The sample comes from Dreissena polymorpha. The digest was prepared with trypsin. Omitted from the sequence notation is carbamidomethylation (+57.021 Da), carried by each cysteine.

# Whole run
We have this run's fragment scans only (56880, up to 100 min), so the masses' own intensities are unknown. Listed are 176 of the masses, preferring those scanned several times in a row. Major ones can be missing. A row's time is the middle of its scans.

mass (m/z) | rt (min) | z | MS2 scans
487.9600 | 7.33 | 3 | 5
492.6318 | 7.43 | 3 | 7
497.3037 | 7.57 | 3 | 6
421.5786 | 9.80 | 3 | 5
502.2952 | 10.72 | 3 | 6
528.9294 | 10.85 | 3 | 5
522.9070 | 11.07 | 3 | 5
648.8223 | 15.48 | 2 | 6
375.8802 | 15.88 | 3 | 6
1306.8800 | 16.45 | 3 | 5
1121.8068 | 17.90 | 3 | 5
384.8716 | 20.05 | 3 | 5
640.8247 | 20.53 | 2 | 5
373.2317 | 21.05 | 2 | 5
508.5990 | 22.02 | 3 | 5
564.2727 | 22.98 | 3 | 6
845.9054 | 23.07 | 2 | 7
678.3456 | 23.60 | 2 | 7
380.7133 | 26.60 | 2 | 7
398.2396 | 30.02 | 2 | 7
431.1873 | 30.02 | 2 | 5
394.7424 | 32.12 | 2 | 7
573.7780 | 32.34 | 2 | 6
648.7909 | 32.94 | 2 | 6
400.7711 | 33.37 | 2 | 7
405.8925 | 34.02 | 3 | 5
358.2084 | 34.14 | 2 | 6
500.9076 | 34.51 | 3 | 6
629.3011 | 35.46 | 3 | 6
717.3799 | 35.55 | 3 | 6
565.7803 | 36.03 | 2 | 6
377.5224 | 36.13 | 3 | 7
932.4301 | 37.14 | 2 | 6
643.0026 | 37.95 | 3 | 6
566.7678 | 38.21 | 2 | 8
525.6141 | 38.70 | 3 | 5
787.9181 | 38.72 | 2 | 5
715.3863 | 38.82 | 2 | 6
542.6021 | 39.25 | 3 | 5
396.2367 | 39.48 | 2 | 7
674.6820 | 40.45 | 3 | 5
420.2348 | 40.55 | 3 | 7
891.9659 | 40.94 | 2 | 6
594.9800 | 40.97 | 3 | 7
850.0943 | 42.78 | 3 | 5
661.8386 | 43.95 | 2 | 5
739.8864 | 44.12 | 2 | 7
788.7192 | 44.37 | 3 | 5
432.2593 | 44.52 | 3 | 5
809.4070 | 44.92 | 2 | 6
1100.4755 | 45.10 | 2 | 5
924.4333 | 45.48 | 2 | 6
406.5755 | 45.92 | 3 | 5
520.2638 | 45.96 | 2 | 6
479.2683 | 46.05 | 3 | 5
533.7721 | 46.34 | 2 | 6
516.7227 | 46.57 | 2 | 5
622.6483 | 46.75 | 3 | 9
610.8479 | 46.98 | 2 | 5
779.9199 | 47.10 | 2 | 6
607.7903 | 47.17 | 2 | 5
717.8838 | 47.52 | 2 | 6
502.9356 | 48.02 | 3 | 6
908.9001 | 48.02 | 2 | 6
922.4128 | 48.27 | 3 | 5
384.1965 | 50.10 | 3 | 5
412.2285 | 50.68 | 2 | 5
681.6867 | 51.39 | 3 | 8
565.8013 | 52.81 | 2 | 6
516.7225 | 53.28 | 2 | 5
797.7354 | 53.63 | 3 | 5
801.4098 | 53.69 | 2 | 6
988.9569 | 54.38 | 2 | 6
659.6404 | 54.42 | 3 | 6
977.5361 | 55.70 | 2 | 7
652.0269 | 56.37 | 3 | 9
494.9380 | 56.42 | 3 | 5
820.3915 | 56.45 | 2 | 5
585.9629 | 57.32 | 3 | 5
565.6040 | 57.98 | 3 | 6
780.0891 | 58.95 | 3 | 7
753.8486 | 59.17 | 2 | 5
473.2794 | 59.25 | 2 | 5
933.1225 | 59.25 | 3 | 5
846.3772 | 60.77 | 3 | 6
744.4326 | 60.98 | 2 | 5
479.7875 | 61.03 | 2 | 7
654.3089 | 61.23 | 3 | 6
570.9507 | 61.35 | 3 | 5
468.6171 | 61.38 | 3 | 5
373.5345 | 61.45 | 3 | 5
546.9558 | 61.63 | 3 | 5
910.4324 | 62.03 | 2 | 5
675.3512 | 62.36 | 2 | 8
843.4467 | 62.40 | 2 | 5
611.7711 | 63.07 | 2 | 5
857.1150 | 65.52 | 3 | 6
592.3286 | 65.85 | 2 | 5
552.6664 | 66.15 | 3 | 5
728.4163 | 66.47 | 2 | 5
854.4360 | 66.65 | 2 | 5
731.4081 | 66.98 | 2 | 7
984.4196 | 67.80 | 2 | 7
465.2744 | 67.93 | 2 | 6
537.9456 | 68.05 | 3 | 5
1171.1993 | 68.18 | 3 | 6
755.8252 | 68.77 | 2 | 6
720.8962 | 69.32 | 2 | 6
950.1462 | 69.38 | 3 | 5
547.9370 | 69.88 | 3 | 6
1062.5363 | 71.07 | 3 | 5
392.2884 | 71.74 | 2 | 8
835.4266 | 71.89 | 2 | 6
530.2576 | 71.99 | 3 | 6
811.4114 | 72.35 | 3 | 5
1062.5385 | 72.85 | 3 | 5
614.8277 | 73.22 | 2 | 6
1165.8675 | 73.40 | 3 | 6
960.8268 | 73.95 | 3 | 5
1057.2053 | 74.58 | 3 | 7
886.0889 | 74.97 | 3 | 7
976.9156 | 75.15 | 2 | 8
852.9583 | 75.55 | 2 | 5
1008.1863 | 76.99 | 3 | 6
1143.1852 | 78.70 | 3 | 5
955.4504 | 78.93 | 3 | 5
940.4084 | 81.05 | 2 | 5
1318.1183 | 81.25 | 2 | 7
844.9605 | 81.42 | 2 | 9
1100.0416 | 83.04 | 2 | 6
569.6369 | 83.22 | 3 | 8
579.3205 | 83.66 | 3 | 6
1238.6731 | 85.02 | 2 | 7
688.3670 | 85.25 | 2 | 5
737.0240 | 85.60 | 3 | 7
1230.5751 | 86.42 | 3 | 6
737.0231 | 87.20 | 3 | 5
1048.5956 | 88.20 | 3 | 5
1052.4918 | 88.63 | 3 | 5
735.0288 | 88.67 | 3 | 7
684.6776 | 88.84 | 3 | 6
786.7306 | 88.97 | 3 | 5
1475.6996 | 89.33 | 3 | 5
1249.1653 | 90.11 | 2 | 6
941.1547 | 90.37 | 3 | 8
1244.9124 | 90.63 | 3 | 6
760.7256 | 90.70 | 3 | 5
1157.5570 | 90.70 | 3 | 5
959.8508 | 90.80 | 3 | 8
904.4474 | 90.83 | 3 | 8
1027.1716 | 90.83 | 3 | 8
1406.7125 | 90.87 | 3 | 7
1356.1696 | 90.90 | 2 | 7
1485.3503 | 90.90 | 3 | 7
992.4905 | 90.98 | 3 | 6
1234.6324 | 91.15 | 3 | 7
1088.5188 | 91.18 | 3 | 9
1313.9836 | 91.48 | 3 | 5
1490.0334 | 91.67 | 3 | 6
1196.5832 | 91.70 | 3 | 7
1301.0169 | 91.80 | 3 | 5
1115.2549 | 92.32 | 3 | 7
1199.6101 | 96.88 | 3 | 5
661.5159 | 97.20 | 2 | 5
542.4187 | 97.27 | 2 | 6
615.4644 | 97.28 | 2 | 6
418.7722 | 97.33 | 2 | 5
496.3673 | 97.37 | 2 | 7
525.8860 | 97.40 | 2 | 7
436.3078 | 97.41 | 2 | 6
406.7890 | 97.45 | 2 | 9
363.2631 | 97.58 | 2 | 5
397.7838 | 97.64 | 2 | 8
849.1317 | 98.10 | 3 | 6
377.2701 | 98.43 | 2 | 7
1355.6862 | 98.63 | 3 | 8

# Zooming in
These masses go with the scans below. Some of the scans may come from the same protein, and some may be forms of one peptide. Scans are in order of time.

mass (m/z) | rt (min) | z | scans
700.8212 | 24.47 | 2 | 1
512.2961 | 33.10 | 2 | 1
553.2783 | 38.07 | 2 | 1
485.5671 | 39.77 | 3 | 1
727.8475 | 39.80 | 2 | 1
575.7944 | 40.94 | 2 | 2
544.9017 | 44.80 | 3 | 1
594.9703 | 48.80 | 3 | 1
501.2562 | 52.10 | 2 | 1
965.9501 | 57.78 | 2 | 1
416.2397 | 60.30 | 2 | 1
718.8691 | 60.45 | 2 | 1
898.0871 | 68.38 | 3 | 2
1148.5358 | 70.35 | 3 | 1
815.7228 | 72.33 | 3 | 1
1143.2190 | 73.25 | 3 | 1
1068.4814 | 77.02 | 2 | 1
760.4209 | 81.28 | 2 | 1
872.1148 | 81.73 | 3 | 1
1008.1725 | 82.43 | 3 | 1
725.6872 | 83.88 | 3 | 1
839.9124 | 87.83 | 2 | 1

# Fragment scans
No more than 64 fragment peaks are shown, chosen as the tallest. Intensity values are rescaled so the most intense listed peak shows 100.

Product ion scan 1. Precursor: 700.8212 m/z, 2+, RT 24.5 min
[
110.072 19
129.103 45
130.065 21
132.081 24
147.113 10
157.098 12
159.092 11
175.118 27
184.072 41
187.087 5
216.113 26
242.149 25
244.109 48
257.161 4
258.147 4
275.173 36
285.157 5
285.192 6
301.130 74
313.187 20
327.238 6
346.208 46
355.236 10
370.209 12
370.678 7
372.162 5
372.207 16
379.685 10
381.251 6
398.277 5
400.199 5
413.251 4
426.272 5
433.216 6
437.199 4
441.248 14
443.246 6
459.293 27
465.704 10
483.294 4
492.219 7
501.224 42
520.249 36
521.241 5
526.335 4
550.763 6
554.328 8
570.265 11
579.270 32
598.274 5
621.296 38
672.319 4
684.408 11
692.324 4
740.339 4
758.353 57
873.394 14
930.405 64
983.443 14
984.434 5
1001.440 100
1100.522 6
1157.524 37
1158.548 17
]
Fragment ions: {"y1": 175.12, "y5": 433.22, "y6": 520.25, "y7": 621.30, "y8": 758.35, "y8^2+": 379.69, "y9": 873.39, "y9^2+": 437.20, "y10": 930.41, "y10^2+": 465.70, "y11": 1001.44, "y11^2+": 501.22, "y12": 1100.52, "y12^2+": 550.76, "y13": 1157.52, "y13^2+": 579.27, "y14^2+": 672.32, "b2": 244.11, "b3": 301.13, "b4": 400.20, "y8-H2O": 740.34, "y8-H2O^2+": 370.68, "y11-H2O": 983.44, "y11-H2O^2+": 492.22, "y13-H2O^2+": 570.27, "a2": 216.11, "internal GV-CO": 129.10, "internal GV": 157.10, "internal GVAG": 285.16, "immonium H": 110.07, "immonium W": 159.09}
Proposed peptide: GWGVAGDHTSGGGSR
Confidence: almost certain, 99%
Competing matches: none

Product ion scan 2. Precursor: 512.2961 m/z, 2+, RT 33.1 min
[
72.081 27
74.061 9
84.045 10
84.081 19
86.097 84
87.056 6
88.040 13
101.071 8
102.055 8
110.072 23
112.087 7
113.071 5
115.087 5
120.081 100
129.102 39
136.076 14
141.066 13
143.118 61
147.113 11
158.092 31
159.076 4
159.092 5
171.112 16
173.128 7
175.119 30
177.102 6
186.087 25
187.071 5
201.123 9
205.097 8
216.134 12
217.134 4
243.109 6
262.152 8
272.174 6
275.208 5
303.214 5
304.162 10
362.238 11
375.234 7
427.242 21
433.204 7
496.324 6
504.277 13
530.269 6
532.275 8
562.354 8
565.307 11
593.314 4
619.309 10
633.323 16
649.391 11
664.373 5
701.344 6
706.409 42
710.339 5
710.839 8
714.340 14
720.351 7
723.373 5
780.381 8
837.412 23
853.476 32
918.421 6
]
Fragment ions: {"y1": 147.11, "y2": 275.21, "y3": 362.24, "y5": 562.35, "y6": 649.39, "y7": 706.41, "y8": 853.48, "y8^2+": 427.24, "b2": 171.11, "y1-H2O": 129.10, "a2": 143.12, "internal SI-CO": 173.13, "internal FG-CO": 177.10, "internal SI": 201.12, "internal FG": 205.10, "internal SK": 216.13, "immonium K-NH3": 84.08, "immonium L/I": 86.10, "immonium F": 120.08}
Proposed peptide: GLFGSSISKK
Confidence: almost certain, 99%
Competing matches: none
Likely co-fragmented peptide: NAGFTVEER [z=2] - y1 175.12, b2 186.09, b3 243.11, y2 304.16, y3 433.20, y4 532.28, y5 633.32, y7 837.41

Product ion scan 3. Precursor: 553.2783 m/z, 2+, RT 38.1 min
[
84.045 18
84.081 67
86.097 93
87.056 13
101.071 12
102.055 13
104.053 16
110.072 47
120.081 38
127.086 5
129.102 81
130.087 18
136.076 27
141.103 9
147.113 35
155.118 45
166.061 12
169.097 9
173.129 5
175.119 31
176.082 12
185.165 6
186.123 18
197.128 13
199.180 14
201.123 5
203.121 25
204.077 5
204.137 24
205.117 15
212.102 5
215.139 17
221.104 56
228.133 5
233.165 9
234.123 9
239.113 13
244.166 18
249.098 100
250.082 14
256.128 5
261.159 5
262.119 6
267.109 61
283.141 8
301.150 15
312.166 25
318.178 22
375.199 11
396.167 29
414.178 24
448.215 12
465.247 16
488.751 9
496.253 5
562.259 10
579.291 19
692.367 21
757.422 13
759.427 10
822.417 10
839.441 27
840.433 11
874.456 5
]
Fragment ions: {"y1": 147.11, "y2": 204.14, "y3": 318.18, "y4": 465.25, "y5": 579.29, "y6": 692.37, "y7": 839.44, "y8^2+": 488.75, "b2": 267.11, "b3": 414.18, "y1-H2O": 129.10, "y1-NH3": 130.09, "y2-H2O": 186.12, "y3-NH3": 301.15, "y4-NH3": 448.22, "y5-NH3": 562.26, "y7-NH3": 822.42, "b2-H2O": 249.10, "b3-H2O": 396.17, "a1": 102.06, "a2": 239.11, "internal IN": 228.13, "internal FI-CO": 233.17, "internal NF-CO": 234.12, "internal FI": 261.16, "internal NF": 262.12, "immonium E-H2O": 84.05, "immonium K-NH3": 84.08, "immonium L/I": 86.10, "immonium N": 87.06, "immonium H": 110.07, "immonium F": 120.08}
Proposed peptide: EHFINFNGK
Confidence: highly likely, 90%
Competing matches: none

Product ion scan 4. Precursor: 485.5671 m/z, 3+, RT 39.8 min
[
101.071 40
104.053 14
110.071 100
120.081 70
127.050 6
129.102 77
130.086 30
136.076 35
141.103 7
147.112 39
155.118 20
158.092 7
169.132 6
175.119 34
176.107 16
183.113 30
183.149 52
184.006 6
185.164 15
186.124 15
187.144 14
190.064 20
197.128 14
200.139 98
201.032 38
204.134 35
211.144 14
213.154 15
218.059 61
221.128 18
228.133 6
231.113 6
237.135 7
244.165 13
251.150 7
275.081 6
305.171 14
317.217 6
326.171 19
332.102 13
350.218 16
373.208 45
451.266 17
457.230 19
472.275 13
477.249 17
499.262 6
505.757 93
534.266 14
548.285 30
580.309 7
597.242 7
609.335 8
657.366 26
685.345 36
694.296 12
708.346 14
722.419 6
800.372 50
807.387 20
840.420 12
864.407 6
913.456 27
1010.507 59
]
Fragment ions: {"y1": 147.11, "y2": 204.13, "y3": 317.22, "y4": 477.25, "y5": 548.29, "y6": 685.35, "y7": 800.37, "y8": 913.46, "y8^2+": 457.23, "y9": 1010.51, "y9^2+": 505.76, "b2": 218.06, "b3": 332.10, "y1-H2O": 129.10, "y1-NH3": 130.09, "y2-H2O": 186.12, "a2": 190.06, "internal PLD": 326.17, "internal PLDHA": 534.27, "internal PLDHAC": 694.30, "immonium H": 110.07}
Proposed peptide: GCNIPLDHACLGK
Confidence: almost certain, 99%
Competing matches: none

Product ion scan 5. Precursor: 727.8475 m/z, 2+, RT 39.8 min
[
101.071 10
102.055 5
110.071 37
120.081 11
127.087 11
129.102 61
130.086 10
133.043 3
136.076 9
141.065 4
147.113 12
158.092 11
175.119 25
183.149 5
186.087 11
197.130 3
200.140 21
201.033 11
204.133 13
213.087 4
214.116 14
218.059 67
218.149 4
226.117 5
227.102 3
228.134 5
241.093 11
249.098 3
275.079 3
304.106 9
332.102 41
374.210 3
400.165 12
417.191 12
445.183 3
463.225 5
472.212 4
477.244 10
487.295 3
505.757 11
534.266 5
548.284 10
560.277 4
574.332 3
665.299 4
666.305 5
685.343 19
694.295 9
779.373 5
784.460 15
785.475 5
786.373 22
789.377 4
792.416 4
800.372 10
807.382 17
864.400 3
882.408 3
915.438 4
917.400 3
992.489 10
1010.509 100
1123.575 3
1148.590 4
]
The same neutral mass as scan 4, in a different charge state and at about the same time. Shared peaks include that scan's y1, y2, y4, y5, y6, y7, y9 and y9^2+.
Fragment ions: {"y1": 147.11, "y2": 204.13, "y4": 477.24, "y5": 548.28, "y6": 685.34, "y7": 800.37, "y9": 1010.51, "y9^2+": 505.76, "y10": 1123.58, "b2": 218.06, "b3": 332.10, "b4": 445.18, "y1-H2O": 129.10, "y1-NH3": 130.09, "y9-H2O": 992.49, "a3": 304.11, "a4": 417.19, "internal NI-CO": 200.14, "internal NI": 228.13, "internal CN": 275.08, "internal PLDH": 463.23, "internal PLDHA": 534.27, "internal PLDHAC": 694.30, "immonium H": 110.07, "immonium C(cam)": 133.04}
Proposed peptide: GCNIPLDHACLGK
Confidence: almost certain, 99%
Competing matches: none

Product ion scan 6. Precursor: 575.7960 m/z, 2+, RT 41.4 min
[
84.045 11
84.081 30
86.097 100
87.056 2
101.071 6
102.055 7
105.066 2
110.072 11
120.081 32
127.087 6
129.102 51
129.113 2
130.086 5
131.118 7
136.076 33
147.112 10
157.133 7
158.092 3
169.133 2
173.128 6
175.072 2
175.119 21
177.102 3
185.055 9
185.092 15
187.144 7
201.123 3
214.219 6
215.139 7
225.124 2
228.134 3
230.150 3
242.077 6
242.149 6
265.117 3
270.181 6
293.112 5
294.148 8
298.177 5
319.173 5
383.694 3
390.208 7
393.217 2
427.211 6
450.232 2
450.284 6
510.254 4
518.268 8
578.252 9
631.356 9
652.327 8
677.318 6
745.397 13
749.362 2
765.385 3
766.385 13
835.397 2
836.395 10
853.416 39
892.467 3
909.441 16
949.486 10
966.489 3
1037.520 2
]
Fragment ions: {"y1": 175.12, "y3": 450.28, "y6": 766.39, "y6^2+": 383.69, "y7": 853.42, "y7^2+": 427.21, "y8": 966.49, "y9": 1037.52, "b2": 185.09, "b3": 298.18, "y1-NH3": 158.09, "y6-NH3": 749.36, "y7-H2O": 835.40, "y7-NH3": 836.40, "y8-NH3": 949.49, "a3": 270.18, "internal LS-CO": 173.13, "internal LS": 201.12, "immonium K-NH3": 84.08, "immonium L/I": 86.10, "immonium N": 87.06, "immonium F": 120.08, "immonium R": 129.11}
Proposed peptide: (+42.01)-AALSNSDKFR
Confidence: almost certain, 99%
Competing matches: none

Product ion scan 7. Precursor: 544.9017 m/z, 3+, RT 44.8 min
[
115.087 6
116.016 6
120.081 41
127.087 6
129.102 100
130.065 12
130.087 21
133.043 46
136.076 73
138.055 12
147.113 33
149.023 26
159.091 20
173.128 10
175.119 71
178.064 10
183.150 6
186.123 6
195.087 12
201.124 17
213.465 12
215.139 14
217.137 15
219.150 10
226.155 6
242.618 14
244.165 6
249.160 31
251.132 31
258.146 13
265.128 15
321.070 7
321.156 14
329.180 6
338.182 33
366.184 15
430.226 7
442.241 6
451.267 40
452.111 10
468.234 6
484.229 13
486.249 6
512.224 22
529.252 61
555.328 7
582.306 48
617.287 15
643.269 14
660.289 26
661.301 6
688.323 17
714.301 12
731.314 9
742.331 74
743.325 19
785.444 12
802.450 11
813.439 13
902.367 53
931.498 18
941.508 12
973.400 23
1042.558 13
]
Fragment ions: {"y1": 175.12, "y2": 338.18, "y3": 451.27, "y4": 582.31, "y5": 742.33, "y6": 902.37, "y7": 973.40, "b2": 195.09, "b3": 366.18, "b4": 529.25, "b4^2+": 265.13, "b5": 660.29, "y2-NH3": 321.16, "b4-NH3": 512.22, "b5-NH3": 643.27, "b6-NH3": 714.30, "internal CC": 321.07, "internal CCM": 452.11, "immonium C(cam)": 133.04, "immonium Y": 136.08}
Proposed peptide: HGK(+43.01)YMACCMLYR
Confidence: highly likely, 90%
Competing matches: none

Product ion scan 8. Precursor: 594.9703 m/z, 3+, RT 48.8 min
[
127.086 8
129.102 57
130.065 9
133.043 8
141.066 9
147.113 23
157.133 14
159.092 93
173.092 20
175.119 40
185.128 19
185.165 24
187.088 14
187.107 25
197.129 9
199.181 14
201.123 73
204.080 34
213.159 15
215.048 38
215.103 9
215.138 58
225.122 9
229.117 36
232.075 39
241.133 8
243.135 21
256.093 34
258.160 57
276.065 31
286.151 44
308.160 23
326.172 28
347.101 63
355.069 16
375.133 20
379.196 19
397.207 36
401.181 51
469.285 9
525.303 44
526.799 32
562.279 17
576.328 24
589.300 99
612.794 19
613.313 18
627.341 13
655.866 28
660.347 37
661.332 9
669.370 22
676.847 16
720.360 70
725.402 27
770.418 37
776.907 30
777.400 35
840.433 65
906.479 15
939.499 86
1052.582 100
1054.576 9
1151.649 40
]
Fragment ions: {"y1": 147.11, "y4": 469.29, "y6": 725.40, "y7": 840.43, "y8": 939.50, "y9": 1052.58, "y9^2+": 526.80, "y10": 1151.65, "y10^2+": 576.33, "y11^2+": 669.37, "b2": 232.08, "b3": 347.10, "y1-H2O": 129.10, "a2": 204.08, "p-NH3^3+": 589.30, "internal CDV": 375.13, "internal DVW": 401.18, "immonium C(cam)": 133.04, "immonium W": 159.09}
Proposed peptide: ACDVWVLVDQQGHKK
Confidence: almost certain, 99%
Competing matches: none

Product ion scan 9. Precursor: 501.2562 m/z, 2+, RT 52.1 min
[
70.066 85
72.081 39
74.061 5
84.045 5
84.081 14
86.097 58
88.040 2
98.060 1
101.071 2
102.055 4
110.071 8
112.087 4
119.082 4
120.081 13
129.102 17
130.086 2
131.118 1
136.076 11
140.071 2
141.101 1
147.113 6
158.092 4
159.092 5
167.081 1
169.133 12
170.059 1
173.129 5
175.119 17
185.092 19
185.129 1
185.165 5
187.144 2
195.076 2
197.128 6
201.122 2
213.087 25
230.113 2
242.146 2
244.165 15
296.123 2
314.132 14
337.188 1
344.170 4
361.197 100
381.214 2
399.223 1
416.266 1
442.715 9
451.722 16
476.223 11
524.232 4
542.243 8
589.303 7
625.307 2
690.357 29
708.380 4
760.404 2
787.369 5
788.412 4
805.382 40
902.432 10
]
Fragment ions: {"y1": 175.12, "y2": 361.20, "y3": 476.22, "y4": 589.30, "y5": 690.36, "y6": 805.38, "y7": 902.43, "y7^2+": 451.72, "b2": 197.13, "y1-NH3": 158.09, "y2-NH3": 344.17, "y6-H2O": 787.37, "y7-H2O^2+": 442.72, "a2": 169.13, "internal PD-CO": 185.09, "internal PD": 213.09, "internal PDT-H2O": 296.12, "internal PDT": 314.13, "internal PDTID": 542.24, "immonium P": 70.07, "immonium V": 72.08, "immonium T": 74.06, "immonium L/I": 86.10, "immonium D": 88.04, "immonium R-NH3": 112.09, "immonium W": 159.09}
Proposed peptide: VPDTIDWR
Confidence: almost certain, 99%
Competing matches: none

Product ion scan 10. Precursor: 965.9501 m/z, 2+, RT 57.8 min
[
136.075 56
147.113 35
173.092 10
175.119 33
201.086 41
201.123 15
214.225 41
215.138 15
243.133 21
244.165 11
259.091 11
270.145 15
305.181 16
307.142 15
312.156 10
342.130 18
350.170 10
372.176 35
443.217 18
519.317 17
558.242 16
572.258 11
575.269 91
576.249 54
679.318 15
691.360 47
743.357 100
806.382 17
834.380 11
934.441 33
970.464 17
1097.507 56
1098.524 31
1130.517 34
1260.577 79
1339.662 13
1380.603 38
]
Fragment ions: {"y1": 147.11, "y3": 305.18, "y5": 519.32, "y7": 691.36, "y8": 806.38, "y9": 934.44, "y10": 1097.51, "y11": 1260.58, "b2": 201.09, "b4": 443.22, "b5": 572.26, "b7": 834.38, "y2-NH3": 201.12, "a2": 173.09, "internal TL": 215.14, "internal EI": 243.13, "internal EE": 259.09, "internal EIE": 372.18, "immonium Y": 136.08}
Proposed peptide: AEIEEVYYQDGDTLSAK
Confidence: almost certain, 99%
Competing matches: none

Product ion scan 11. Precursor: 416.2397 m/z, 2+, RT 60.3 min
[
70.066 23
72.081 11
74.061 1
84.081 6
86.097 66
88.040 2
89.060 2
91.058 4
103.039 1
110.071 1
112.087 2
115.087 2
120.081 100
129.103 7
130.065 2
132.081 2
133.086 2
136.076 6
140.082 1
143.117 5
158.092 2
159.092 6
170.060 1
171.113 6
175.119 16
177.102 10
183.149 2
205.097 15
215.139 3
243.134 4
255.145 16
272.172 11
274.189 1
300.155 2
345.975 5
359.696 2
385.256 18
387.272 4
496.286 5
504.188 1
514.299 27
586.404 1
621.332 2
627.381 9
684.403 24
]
Fragment ions: {"y1": 175.12, "y2": 272.17, "y3": 385.26, "y4": 514.30, "y5": 627.38, "y6": 684.40, "b2": 205.10, "y1-NH3": 158.09, "y2-NH3": 255.15, "y4-H2O": 496.29, "a2": 177.10, "internal GL-CO": 143.12, "internal GL": 171.11, "internal LE-CO": 215.14, "internal LE": 243.13, "internal GLE": 300.16, "immonium P": 70.07, "immonium L/I": 86.10, "immonium R-NH3": 112.09, "immonium F": 120.08}
Proposed peptide: FGLEIPR
Confidence: almost certain, 99%
Competing matches: none

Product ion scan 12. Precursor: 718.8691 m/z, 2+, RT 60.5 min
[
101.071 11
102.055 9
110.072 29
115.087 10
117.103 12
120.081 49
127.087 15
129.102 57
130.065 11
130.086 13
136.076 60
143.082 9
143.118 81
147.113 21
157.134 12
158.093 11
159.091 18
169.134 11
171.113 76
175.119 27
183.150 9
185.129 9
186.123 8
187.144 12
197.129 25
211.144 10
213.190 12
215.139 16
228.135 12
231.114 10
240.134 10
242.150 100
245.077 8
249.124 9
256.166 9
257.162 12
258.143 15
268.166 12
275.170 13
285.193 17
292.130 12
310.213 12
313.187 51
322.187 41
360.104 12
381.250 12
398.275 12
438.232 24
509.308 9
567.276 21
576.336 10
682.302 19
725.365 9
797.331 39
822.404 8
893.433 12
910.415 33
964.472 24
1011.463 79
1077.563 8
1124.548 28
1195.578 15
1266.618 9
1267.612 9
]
Fragment ions: {"y1": 147.11, "y2": 275.17, "y3": 438.23, "y4": 567.28, "y5": 682.30, "y6": 797.33, "y7": 910.42, "y8": 1011.46, "y9": 1124.55, "y10": 1195.58, "y11": 1266.62, "b2": 171.11, "b3": 242.15, "b4": 313.19, "y1-H2O": 129.10, "y1-NH3": 130.09, "y2-H2O": 257.16, "y2-NH3": 258.14, "b6-H2O": 509.31, "a2": 143.12, "a4": 285.19, "internal AA-CO": 115.09, "internal AA": 143.08, "internal IA-CO": 157.13, "internal IA": 185.13, "internal LT-CO": 187.14, "internal LT-H2O": 197.13, "internal LT": 215.14, "internal DE": 245.08, "internal IAA": 256.17, "internal YQ": 292.13, "internal DDE": 360.10, "immonium Q": 101.07, "immonium E": 102.06, "immonium Y": 136.08, "y11 isotope": 1267.61}
Proposed peptide: GIAALTLDDEYQK
Confidence: almost certain, 99%
Competing matches: none

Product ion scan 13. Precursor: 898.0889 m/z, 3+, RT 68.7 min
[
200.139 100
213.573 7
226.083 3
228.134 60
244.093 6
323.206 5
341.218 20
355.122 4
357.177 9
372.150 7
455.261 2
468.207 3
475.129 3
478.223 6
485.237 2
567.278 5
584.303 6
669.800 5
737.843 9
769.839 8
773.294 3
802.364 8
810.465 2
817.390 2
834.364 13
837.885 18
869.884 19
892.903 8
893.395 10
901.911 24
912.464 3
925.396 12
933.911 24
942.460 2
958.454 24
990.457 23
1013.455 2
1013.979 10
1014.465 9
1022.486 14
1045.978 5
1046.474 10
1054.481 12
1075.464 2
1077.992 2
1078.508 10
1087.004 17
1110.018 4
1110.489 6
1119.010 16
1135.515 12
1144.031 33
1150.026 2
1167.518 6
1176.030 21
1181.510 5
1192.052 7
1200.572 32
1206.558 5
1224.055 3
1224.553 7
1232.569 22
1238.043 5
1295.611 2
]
Fragment ions: -
Proposed peptide: not identified

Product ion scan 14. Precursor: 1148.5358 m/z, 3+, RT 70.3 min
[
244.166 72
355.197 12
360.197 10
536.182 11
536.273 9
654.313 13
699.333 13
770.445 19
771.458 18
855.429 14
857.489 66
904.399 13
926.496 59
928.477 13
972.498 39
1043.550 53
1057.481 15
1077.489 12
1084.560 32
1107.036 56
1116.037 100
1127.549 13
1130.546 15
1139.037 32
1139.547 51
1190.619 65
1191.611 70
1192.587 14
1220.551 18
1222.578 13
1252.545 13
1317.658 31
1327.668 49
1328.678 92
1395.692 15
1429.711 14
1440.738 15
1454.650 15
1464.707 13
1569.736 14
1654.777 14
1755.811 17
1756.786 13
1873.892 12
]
Fragment ions: {"y2": 244.17, "y4": 536.27, "y5": 699.33, "y7": 855.43, "y9": 1057.48, "y10": 1220.55, "y12": 1454.65, "y14": 1654.78, "y15": 1755.81, "b15": 1464.71, "y3-H2O": 355.20}
Proposed peptide: M(+15.99)AIAN(+0.98)HGPISVGIDASHTSLSFYSDGVYYEPK
Confidence: about even, 45%
Competing matches: M(+15.99)AIANHGPISVGIDASHTSLSFYSDGVYYEPK selected as M+1 - about even, 45%
A deamidated peptide is hard to tell from a heavier isotope of the unmodified one.

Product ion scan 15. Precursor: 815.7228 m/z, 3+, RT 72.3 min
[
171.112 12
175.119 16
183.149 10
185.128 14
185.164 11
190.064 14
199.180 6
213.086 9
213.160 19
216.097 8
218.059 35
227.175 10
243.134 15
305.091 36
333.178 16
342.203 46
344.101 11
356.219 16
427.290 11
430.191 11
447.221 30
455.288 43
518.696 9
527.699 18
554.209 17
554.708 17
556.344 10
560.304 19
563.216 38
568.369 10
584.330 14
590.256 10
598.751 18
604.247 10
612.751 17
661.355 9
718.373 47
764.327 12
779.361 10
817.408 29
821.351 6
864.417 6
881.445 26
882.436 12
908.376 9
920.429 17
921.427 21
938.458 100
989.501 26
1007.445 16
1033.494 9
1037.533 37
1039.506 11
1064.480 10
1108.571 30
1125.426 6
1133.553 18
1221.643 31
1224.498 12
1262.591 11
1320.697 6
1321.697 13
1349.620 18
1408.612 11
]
Fragment ions: {"y3": 333.18, "y4": 447.22, "y5": 560.30, "y6": 661.36, "y7": 718.37, "y8": 881.45, "y9": 938.46, "y10": 1037.53, "y11": 1108.57, "y12": 1221.64, "b2": 218.06, "b3": 305.09, "b10^2+": 527.70, "b11": 1125.43, "b11^2+": 563.22, "b12": 1224.50, "b12^2+": 612.75, "b14": 1408.61, "y4-NH3": 430.19, "y8-NH3": 864.42, "y9-NH3": 921.43, "b4-H2O": 344.10, "b10-H2O^2+": 518.70, "b11-H2O^2+": 554.21, "a2": 190.06, "internal AV": 171.11, "internal LA": 185.13, "internal VL-CO": 185.16, "internal PD": 213.09, "internal VL": 213.16, "b11-H2O^2+ isotope": 554.71}
Proposed peptide: CGSGPDDLDHAVLAVGYGTLNGEK
Confidence: highly likely, 90%
Competing matches: none

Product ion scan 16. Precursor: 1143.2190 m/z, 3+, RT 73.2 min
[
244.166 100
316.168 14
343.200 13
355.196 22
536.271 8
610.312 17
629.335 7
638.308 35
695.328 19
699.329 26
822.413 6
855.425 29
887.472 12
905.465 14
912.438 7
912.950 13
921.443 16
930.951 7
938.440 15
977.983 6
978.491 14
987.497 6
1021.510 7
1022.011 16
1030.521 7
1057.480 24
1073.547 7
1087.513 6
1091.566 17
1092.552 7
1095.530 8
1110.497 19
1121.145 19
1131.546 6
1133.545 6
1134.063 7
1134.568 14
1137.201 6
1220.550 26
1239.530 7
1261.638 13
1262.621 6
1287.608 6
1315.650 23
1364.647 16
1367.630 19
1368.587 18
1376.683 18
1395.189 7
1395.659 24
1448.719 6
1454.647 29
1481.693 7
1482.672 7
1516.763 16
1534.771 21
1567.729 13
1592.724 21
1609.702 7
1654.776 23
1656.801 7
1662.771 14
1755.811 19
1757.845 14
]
Fragment ions: {"y2": 244.17, "y4": 536.27, "y5": 699.33, "y7": 855.43, "y9": 1057.48, "y10": 1220.55, "y11": 1367.63, "y12": 1454.65, "y13": 1567.73, "y14": 1654.78, "y15": 1755.81, "y26^2+": 1395.19, "b3": 316.17, "b6": 638.31, "b7": 695.33, "b9": 905.47, "b11": 1091.57, "b14": 1376.68, "b16": 1534.77, "b21^2+": 1030.52, "b27^2+": 1364.65, "y3-H2O": 355.20, "b11-H2O": 1073.55, "b12-NH3": 1131.55, "b16-H2O": 1516.76, "b19-H2O^2+": 921.44, "b20-H2O^2+": 977.98, "b20-NH3^2+": 978.49, "b21-H2O^2+": 1021.51, "b21-NH3^2+": 1022.01, "b22-NH3^2+": 1095.53, "a6": 610.31, "p-NH3^3+": 1137.20}
Proposed peptide: MAIANHGPISVGIDASHTSLSFYSDGVYYEPK selected as M+1
Confidence: almost certain, 99%
Competing matches: none

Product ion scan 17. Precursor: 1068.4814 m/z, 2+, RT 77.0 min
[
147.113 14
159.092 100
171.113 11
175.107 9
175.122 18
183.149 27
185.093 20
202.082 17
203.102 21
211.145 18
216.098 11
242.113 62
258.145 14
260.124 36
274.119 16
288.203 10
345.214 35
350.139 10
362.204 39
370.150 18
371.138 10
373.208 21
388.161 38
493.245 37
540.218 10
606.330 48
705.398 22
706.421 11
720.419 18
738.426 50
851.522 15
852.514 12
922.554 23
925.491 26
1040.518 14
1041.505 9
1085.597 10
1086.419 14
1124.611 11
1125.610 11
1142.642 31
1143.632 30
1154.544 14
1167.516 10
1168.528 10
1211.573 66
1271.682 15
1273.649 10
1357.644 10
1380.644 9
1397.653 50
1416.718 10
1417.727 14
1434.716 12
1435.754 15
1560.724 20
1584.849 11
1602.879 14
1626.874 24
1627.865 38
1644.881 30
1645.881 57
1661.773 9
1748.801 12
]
Fragment ions: {"y1": 147.11, "y3": 362.20, "y4": 493.25, "y5": 606.33, "y6": 705.40, "y8": 925.49, "y9": 1040.52, "y10": 1154.54, "y11": 1211.57, "y12": 1397.65, "y13": 1560.72, "y14": 1661.77, "y15": 1748.80, "b2": 202.08, "b3": 388.16, "y2-NH3": 258.15, "b3-H2O": 370.15, "b3-NH3": 371.14, "internal SQ": 216.10, "internal SW": 274.12, "immonium W": 159.09}
Proposed peptide: NSWSTYWGNDGYVLMSQK
Confidence: almost certain, 99%
Competing matches: none

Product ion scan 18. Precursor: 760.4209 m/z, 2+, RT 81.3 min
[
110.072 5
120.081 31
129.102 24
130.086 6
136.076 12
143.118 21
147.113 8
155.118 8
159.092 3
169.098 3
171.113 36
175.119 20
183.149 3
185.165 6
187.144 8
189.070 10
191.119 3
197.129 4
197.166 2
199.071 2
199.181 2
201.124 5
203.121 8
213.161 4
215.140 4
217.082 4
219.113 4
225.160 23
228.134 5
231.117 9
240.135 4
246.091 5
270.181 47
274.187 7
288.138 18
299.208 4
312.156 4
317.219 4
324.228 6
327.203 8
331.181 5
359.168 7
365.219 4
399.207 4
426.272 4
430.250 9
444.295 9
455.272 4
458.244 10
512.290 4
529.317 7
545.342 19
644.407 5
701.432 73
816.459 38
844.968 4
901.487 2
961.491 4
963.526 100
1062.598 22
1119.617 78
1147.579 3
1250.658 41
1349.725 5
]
Fragment ions: {"y1": 175.12, "y2": 274.19, "y4": 444.30, "y5": 545.34, "y6": 644.41, "y7": 701.43, "y8": 816.46, "y9": 963.53, "y10": 1062.60, "y11": 1119.62, "y12": 1250.66, "y13": 1349.73, "b2": 171.11, "b3": 270.18, "b5": 458.24, "a2": 143.12, "a5": 430.25, "internal LV-CO": 185.17, "internal MG": 189.07, "internal VT": 201.12, "internal VM-CO": 203.12, "internal LV": 213.16, "internal VM": 231.12, "internal VMG": 288.14, "immonium F": 120.08}
Proposed peptide: GLVMGVFDGVTGIVR
Confidence: almost certain, 99%
Competing matches: none

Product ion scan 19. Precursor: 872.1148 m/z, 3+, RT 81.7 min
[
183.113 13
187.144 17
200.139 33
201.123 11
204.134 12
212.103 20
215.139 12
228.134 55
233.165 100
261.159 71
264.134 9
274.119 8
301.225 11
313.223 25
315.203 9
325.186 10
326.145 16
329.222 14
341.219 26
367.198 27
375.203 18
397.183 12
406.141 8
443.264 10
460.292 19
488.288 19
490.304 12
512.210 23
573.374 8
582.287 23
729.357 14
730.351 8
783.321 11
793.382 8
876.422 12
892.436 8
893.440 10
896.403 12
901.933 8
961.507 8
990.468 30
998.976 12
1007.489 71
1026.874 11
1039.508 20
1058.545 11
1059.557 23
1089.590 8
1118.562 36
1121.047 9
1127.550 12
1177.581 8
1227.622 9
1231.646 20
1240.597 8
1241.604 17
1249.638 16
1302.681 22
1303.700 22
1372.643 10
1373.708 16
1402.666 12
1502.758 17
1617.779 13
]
Fragment ions: {"y2": 204.13, "y3": 367.20, "y5": 582.29, "y6": 729.36, "y7": 876.42, "y8": 990.47, "y9": 1118.56, "y10": 1231.65, "y11": 1302.68, "y12": 1373.71, "y13": 1502.76, "y14": 1617.78, "y16^2+": 901.93, "y18^2+": 1007.49, "y21^2+": 1121.05, "y22^2+": 1177.58, "b2": 261.16, "b5": 488.29, "b12": 1241.60, "y18-NH3^2+": 998.98, "a2": 233.17, "a5": 460.29, "internal PN": 212.10, "internal LGG": 228.13, "internal AIK": 313.22, "internal LPN": 325.19, "internal PNN": 326.15, "internal LGGL": 341.22, "internal FLGG": 375.20, "internal PNNA": 397.18, "internal PNNAD": 512.21}
Proposed peptide: IFLGGLPNNADEAAIKNFFSQYGK
Confidence: almost certain, 99%
Competing matches: none

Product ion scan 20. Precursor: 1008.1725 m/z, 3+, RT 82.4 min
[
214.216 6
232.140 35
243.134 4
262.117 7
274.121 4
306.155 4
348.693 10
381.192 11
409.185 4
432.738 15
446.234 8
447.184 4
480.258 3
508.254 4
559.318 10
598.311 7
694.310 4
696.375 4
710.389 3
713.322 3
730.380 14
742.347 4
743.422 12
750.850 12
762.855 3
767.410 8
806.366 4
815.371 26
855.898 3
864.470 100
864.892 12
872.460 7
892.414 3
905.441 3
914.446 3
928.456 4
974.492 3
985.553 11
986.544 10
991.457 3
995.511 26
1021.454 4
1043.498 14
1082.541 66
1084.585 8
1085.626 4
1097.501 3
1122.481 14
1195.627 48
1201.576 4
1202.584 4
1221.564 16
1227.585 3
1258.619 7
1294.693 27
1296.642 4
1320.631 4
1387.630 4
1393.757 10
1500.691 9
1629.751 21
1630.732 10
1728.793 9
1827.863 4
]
Fragment ions: {"y2": 232.14, "y4": 446.23, "y5": 559.32, "y6": 696.38, "y6^2+": 348.69, "y7": 767.41, "y8": 864.47, "y8^2+": 432.74, "y9": 995.51, "y10": 1082.54, "y11": 1195.63, "y11^2+": 598.31, "y12": 1294.69, "y13": 1393.76, "b3": 262.12, "b4": 409.19, "b5": 508.25, "b8": 928.46, "b9": 1043.50, "b11": 1227.59, "b12": 1387.63, "b12^2+": 694.31, "b13": 1500.69, "b13^2+": 750.85, "b14": 1629.75, "b14^2+": 815.37, "b15": 1728.79, "b15^2+": 864.89, "b16": 1827.86, "b16^2+": 914.45, "b13-NH3^2+": 742.35, "b14-H2O^2+": 806.37, "b15-H2O^2+": 855.90, "b16-H2O^2+": 905.44, "a4": 381.19, "a5": 480.26, "internal LE": 243.13, "internal CL": 274.12, "internal PAH": 306.16}
Proposed peptide: GFGFVTYRDPSCLEVVLSMPAHIVDGR
Confidence: almost certain, 99%
Competing matches: none

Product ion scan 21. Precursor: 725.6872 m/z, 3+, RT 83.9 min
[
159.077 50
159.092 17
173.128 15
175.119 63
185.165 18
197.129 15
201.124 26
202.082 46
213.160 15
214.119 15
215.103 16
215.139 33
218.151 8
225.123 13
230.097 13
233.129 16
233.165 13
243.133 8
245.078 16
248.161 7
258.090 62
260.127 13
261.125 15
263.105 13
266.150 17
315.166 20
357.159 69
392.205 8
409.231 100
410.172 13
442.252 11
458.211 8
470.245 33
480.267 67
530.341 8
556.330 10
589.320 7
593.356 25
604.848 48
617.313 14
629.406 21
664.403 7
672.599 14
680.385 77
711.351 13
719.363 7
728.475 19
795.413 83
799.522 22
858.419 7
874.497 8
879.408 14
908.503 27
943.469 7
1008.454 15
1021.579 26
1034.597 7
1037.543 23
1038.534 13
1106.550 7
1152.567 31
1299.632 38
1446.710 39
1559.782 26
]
Fragment ions: {"y1": 175.12, "y3": 409.23, "y4": 480.27, "y5": 593.36, "y6": 680.39, "y7": 795.41, "y8": 908.50, "y9": 1037.54, "y10": 1152.57, "y11": 1299.63, "y12": 1446.71, "y13": 1559.78, "b2": 159.08, "b3": 260.13, "y3-NH3": 392.21, "b7-H2O": 711.35, "b8-H2O": 858.42, "internal SL-CO": 173.13, "internal VI-CO": 185.17, "internal SL": 201.12, "internal VI": 213.16, "internal EL-CO": 215.14, "internal EL-H2O": 225.12, "internal PC-CO": 230.10, "internal EL": 243.13, "internal DE": 245.08, "internal PC": 258.09, "internal FD": 263.11, "internal PCV": 357.16, "internal FFD": 410.17, "internal TPCV": 458.21, "internal PCVI": 470.25, "internal PCVIF": 617.31}
Proposed peptide: SATPCVIFFDELDSLAPHR
Confidence: almost certain, 99%
Competing matches: none

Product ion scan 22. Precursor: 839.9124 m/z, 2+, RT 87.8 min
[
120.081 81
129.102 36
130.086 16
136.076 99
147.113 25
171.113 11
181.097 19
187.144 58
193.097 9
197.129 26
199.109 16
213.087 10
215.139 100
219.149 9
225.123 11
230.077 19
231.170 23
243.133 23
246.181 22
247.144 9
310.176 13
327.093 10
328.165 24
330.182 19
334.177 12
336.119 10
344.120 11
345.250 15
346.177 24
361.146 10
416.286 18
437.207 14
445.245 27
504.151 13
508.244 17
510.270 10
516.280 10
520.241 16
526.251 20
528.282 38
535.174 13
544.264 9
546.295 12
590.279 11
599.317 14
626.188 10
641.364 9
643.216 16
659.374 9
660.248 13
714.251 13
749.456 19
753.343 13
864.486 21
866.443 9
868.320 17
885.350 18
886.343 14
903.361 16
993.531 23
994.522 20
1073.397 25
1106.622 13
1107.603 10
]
Fragment ions: {"y2": 231.17, "b2": 230.08, "b3": 344.12, "b4": 504.15, "b9": 903.36, "b3-NH3": 327.09, "b6-NH3": 643.22, "b7-NH3": 714.25, "b9-H2O": 885.35, "b9-NH3": 886.34, "immonium F": 120.08}
Proposed peptide: DNNCGVATAPTFVTLV
Confidence: highly likely, 90%
Competing matches: none
Likely co-fragmented peptide: EIETAIKSETSGYLEDGYLAVVK [z=3] - y1 147.11, b2 243.13, y2 246.18, y3 345.25, y4 416.29, b5 544.26, y7 749.46, y8 864.49, y9 993.53

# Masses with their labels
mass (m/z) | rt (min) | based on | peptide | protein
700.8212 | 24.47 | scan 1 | GWGVAGDHTSGGGSR | Peptidoglycan-recognition protein (A0A9D4CSJ6)
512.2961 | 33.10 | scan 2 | GLFGSSISKK | Uncharacterized protein (A0A9D4RH05)
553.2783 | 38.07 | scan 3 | EHFINFNGK | RRM domain-containing protein (A0A9D4JZA4)
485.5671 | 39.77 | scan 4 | GCNIPLDHACLGK | Uncharacterized protein (A0A9D4RH05)
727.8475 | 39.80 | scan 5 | GCNIPLDHACLGK | Uncharacterized protein (A0A9D4RH05)
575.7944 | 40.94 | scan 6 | (+42.01)-AALSNSDKFR | Peroxisomal ATPase PEX6 (A0A9D4KS26)
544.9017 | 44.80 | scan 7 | HGK(+43.01)YMACCMLYR | Tubulin alpha chain (A0A9D4DCY5)
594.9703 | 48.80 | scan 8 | ACDVWVLVDQQGHKK | Counting factor associated protein D (A0A9D4JHU1)
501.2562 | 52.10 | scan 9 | VPDTIDWR | Counting factor associated protein D (A0A9D4JHU1)
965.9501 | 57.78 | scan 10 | AEIEEVYYQDGDTLSAK | Uncharacterized protein (A0A9D4RH05)
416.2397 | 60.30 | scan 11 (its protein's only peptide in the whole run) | FGLEIPR | Regulator of nonsense transcripts 2 (A0A9D4GGE1) (rests on one peptide)
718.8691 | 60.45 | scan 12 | GIAALTLDDEYQK | Uncharacterized protein (A0A9D4RH05)
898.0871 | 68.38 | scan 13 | unknown | -
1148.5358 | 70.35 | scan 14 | M(+15.99)AIAN(+0.98)HGPISVGIDASHTSLSFYSDGVYYEPK (uncertain) | Counting factor associated protein D (A0A9D4JHU1)
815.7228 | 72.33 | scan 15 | CGSGPDDLDHAVLAVGYGTLNGEK | Counting factor associated protein D (A0A9D4JHU1)
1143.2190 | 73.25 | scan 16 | MAIANHGPISVGIDASHTSLSFYSDGVYYEPK selected as M+1 | Counting factor associated protein D (A0A9D4JHU1)
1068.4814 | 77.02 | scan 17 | NSWSTYWGNDGYVLMSQK | Counting factor associated protein D (A0A9D4JHU1)
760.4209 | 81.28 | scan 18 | GLVMGVFDGVTGIVR | Uncharacterized protein (A0A9D4RH05)
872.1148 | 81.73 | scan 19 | IFLGGLPNNADEAAIKNFFSQYGK | RRM domain-containing protein (A0A9D4JZA4)
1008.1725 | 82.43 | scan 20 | GFGFVTYRDPSCLEVVLSMPAHIVDGR | RRM domain-containing protein (A0A9D4JZA4)
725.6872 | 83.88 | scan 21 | SATPCVIFFDELDSLAPHR | Peroxisomal ATPase PEX6 (A0A9D4KS26)
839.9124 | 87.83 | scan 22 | DNNCGVATAPTFVTLV | Counting factor associated protein D (A0A9D4JHU1)

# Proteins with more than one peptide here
- Scans 2, 4, 5, 10, 12 and 18: 5 peptides of Uncharacterized protein (DPMN_029311, A0A9D4RH05). These scans cover residues 3-19, 60-72, 883-895, 918-932 and 1094-1103 of its 1128 residues.
- Scans 3, 19 and 20: 3 peptides of RRM domain-containing protein (DPMN_103556, A0A9D4JZA4). These scans cover residues 52-78, 144-167 and 202-210 of its 211 residues.
- Scans 6 and 21: 2 peptides of Peroxisomal ATPase PEX6 (DPMN_086544, A0A9D4KS26). These scans cover residues 2-11 and 967-985 of its 1234 residues.
- Scans 8, 9, 14, 15, 16, 17 and 22: 6 peptides of Counting factor associated protein D (DPMN_137614, A0A9D4JHU1). These scans cover residues 145-159, 334-341, 459-514 and 520-553 of its 553 residues.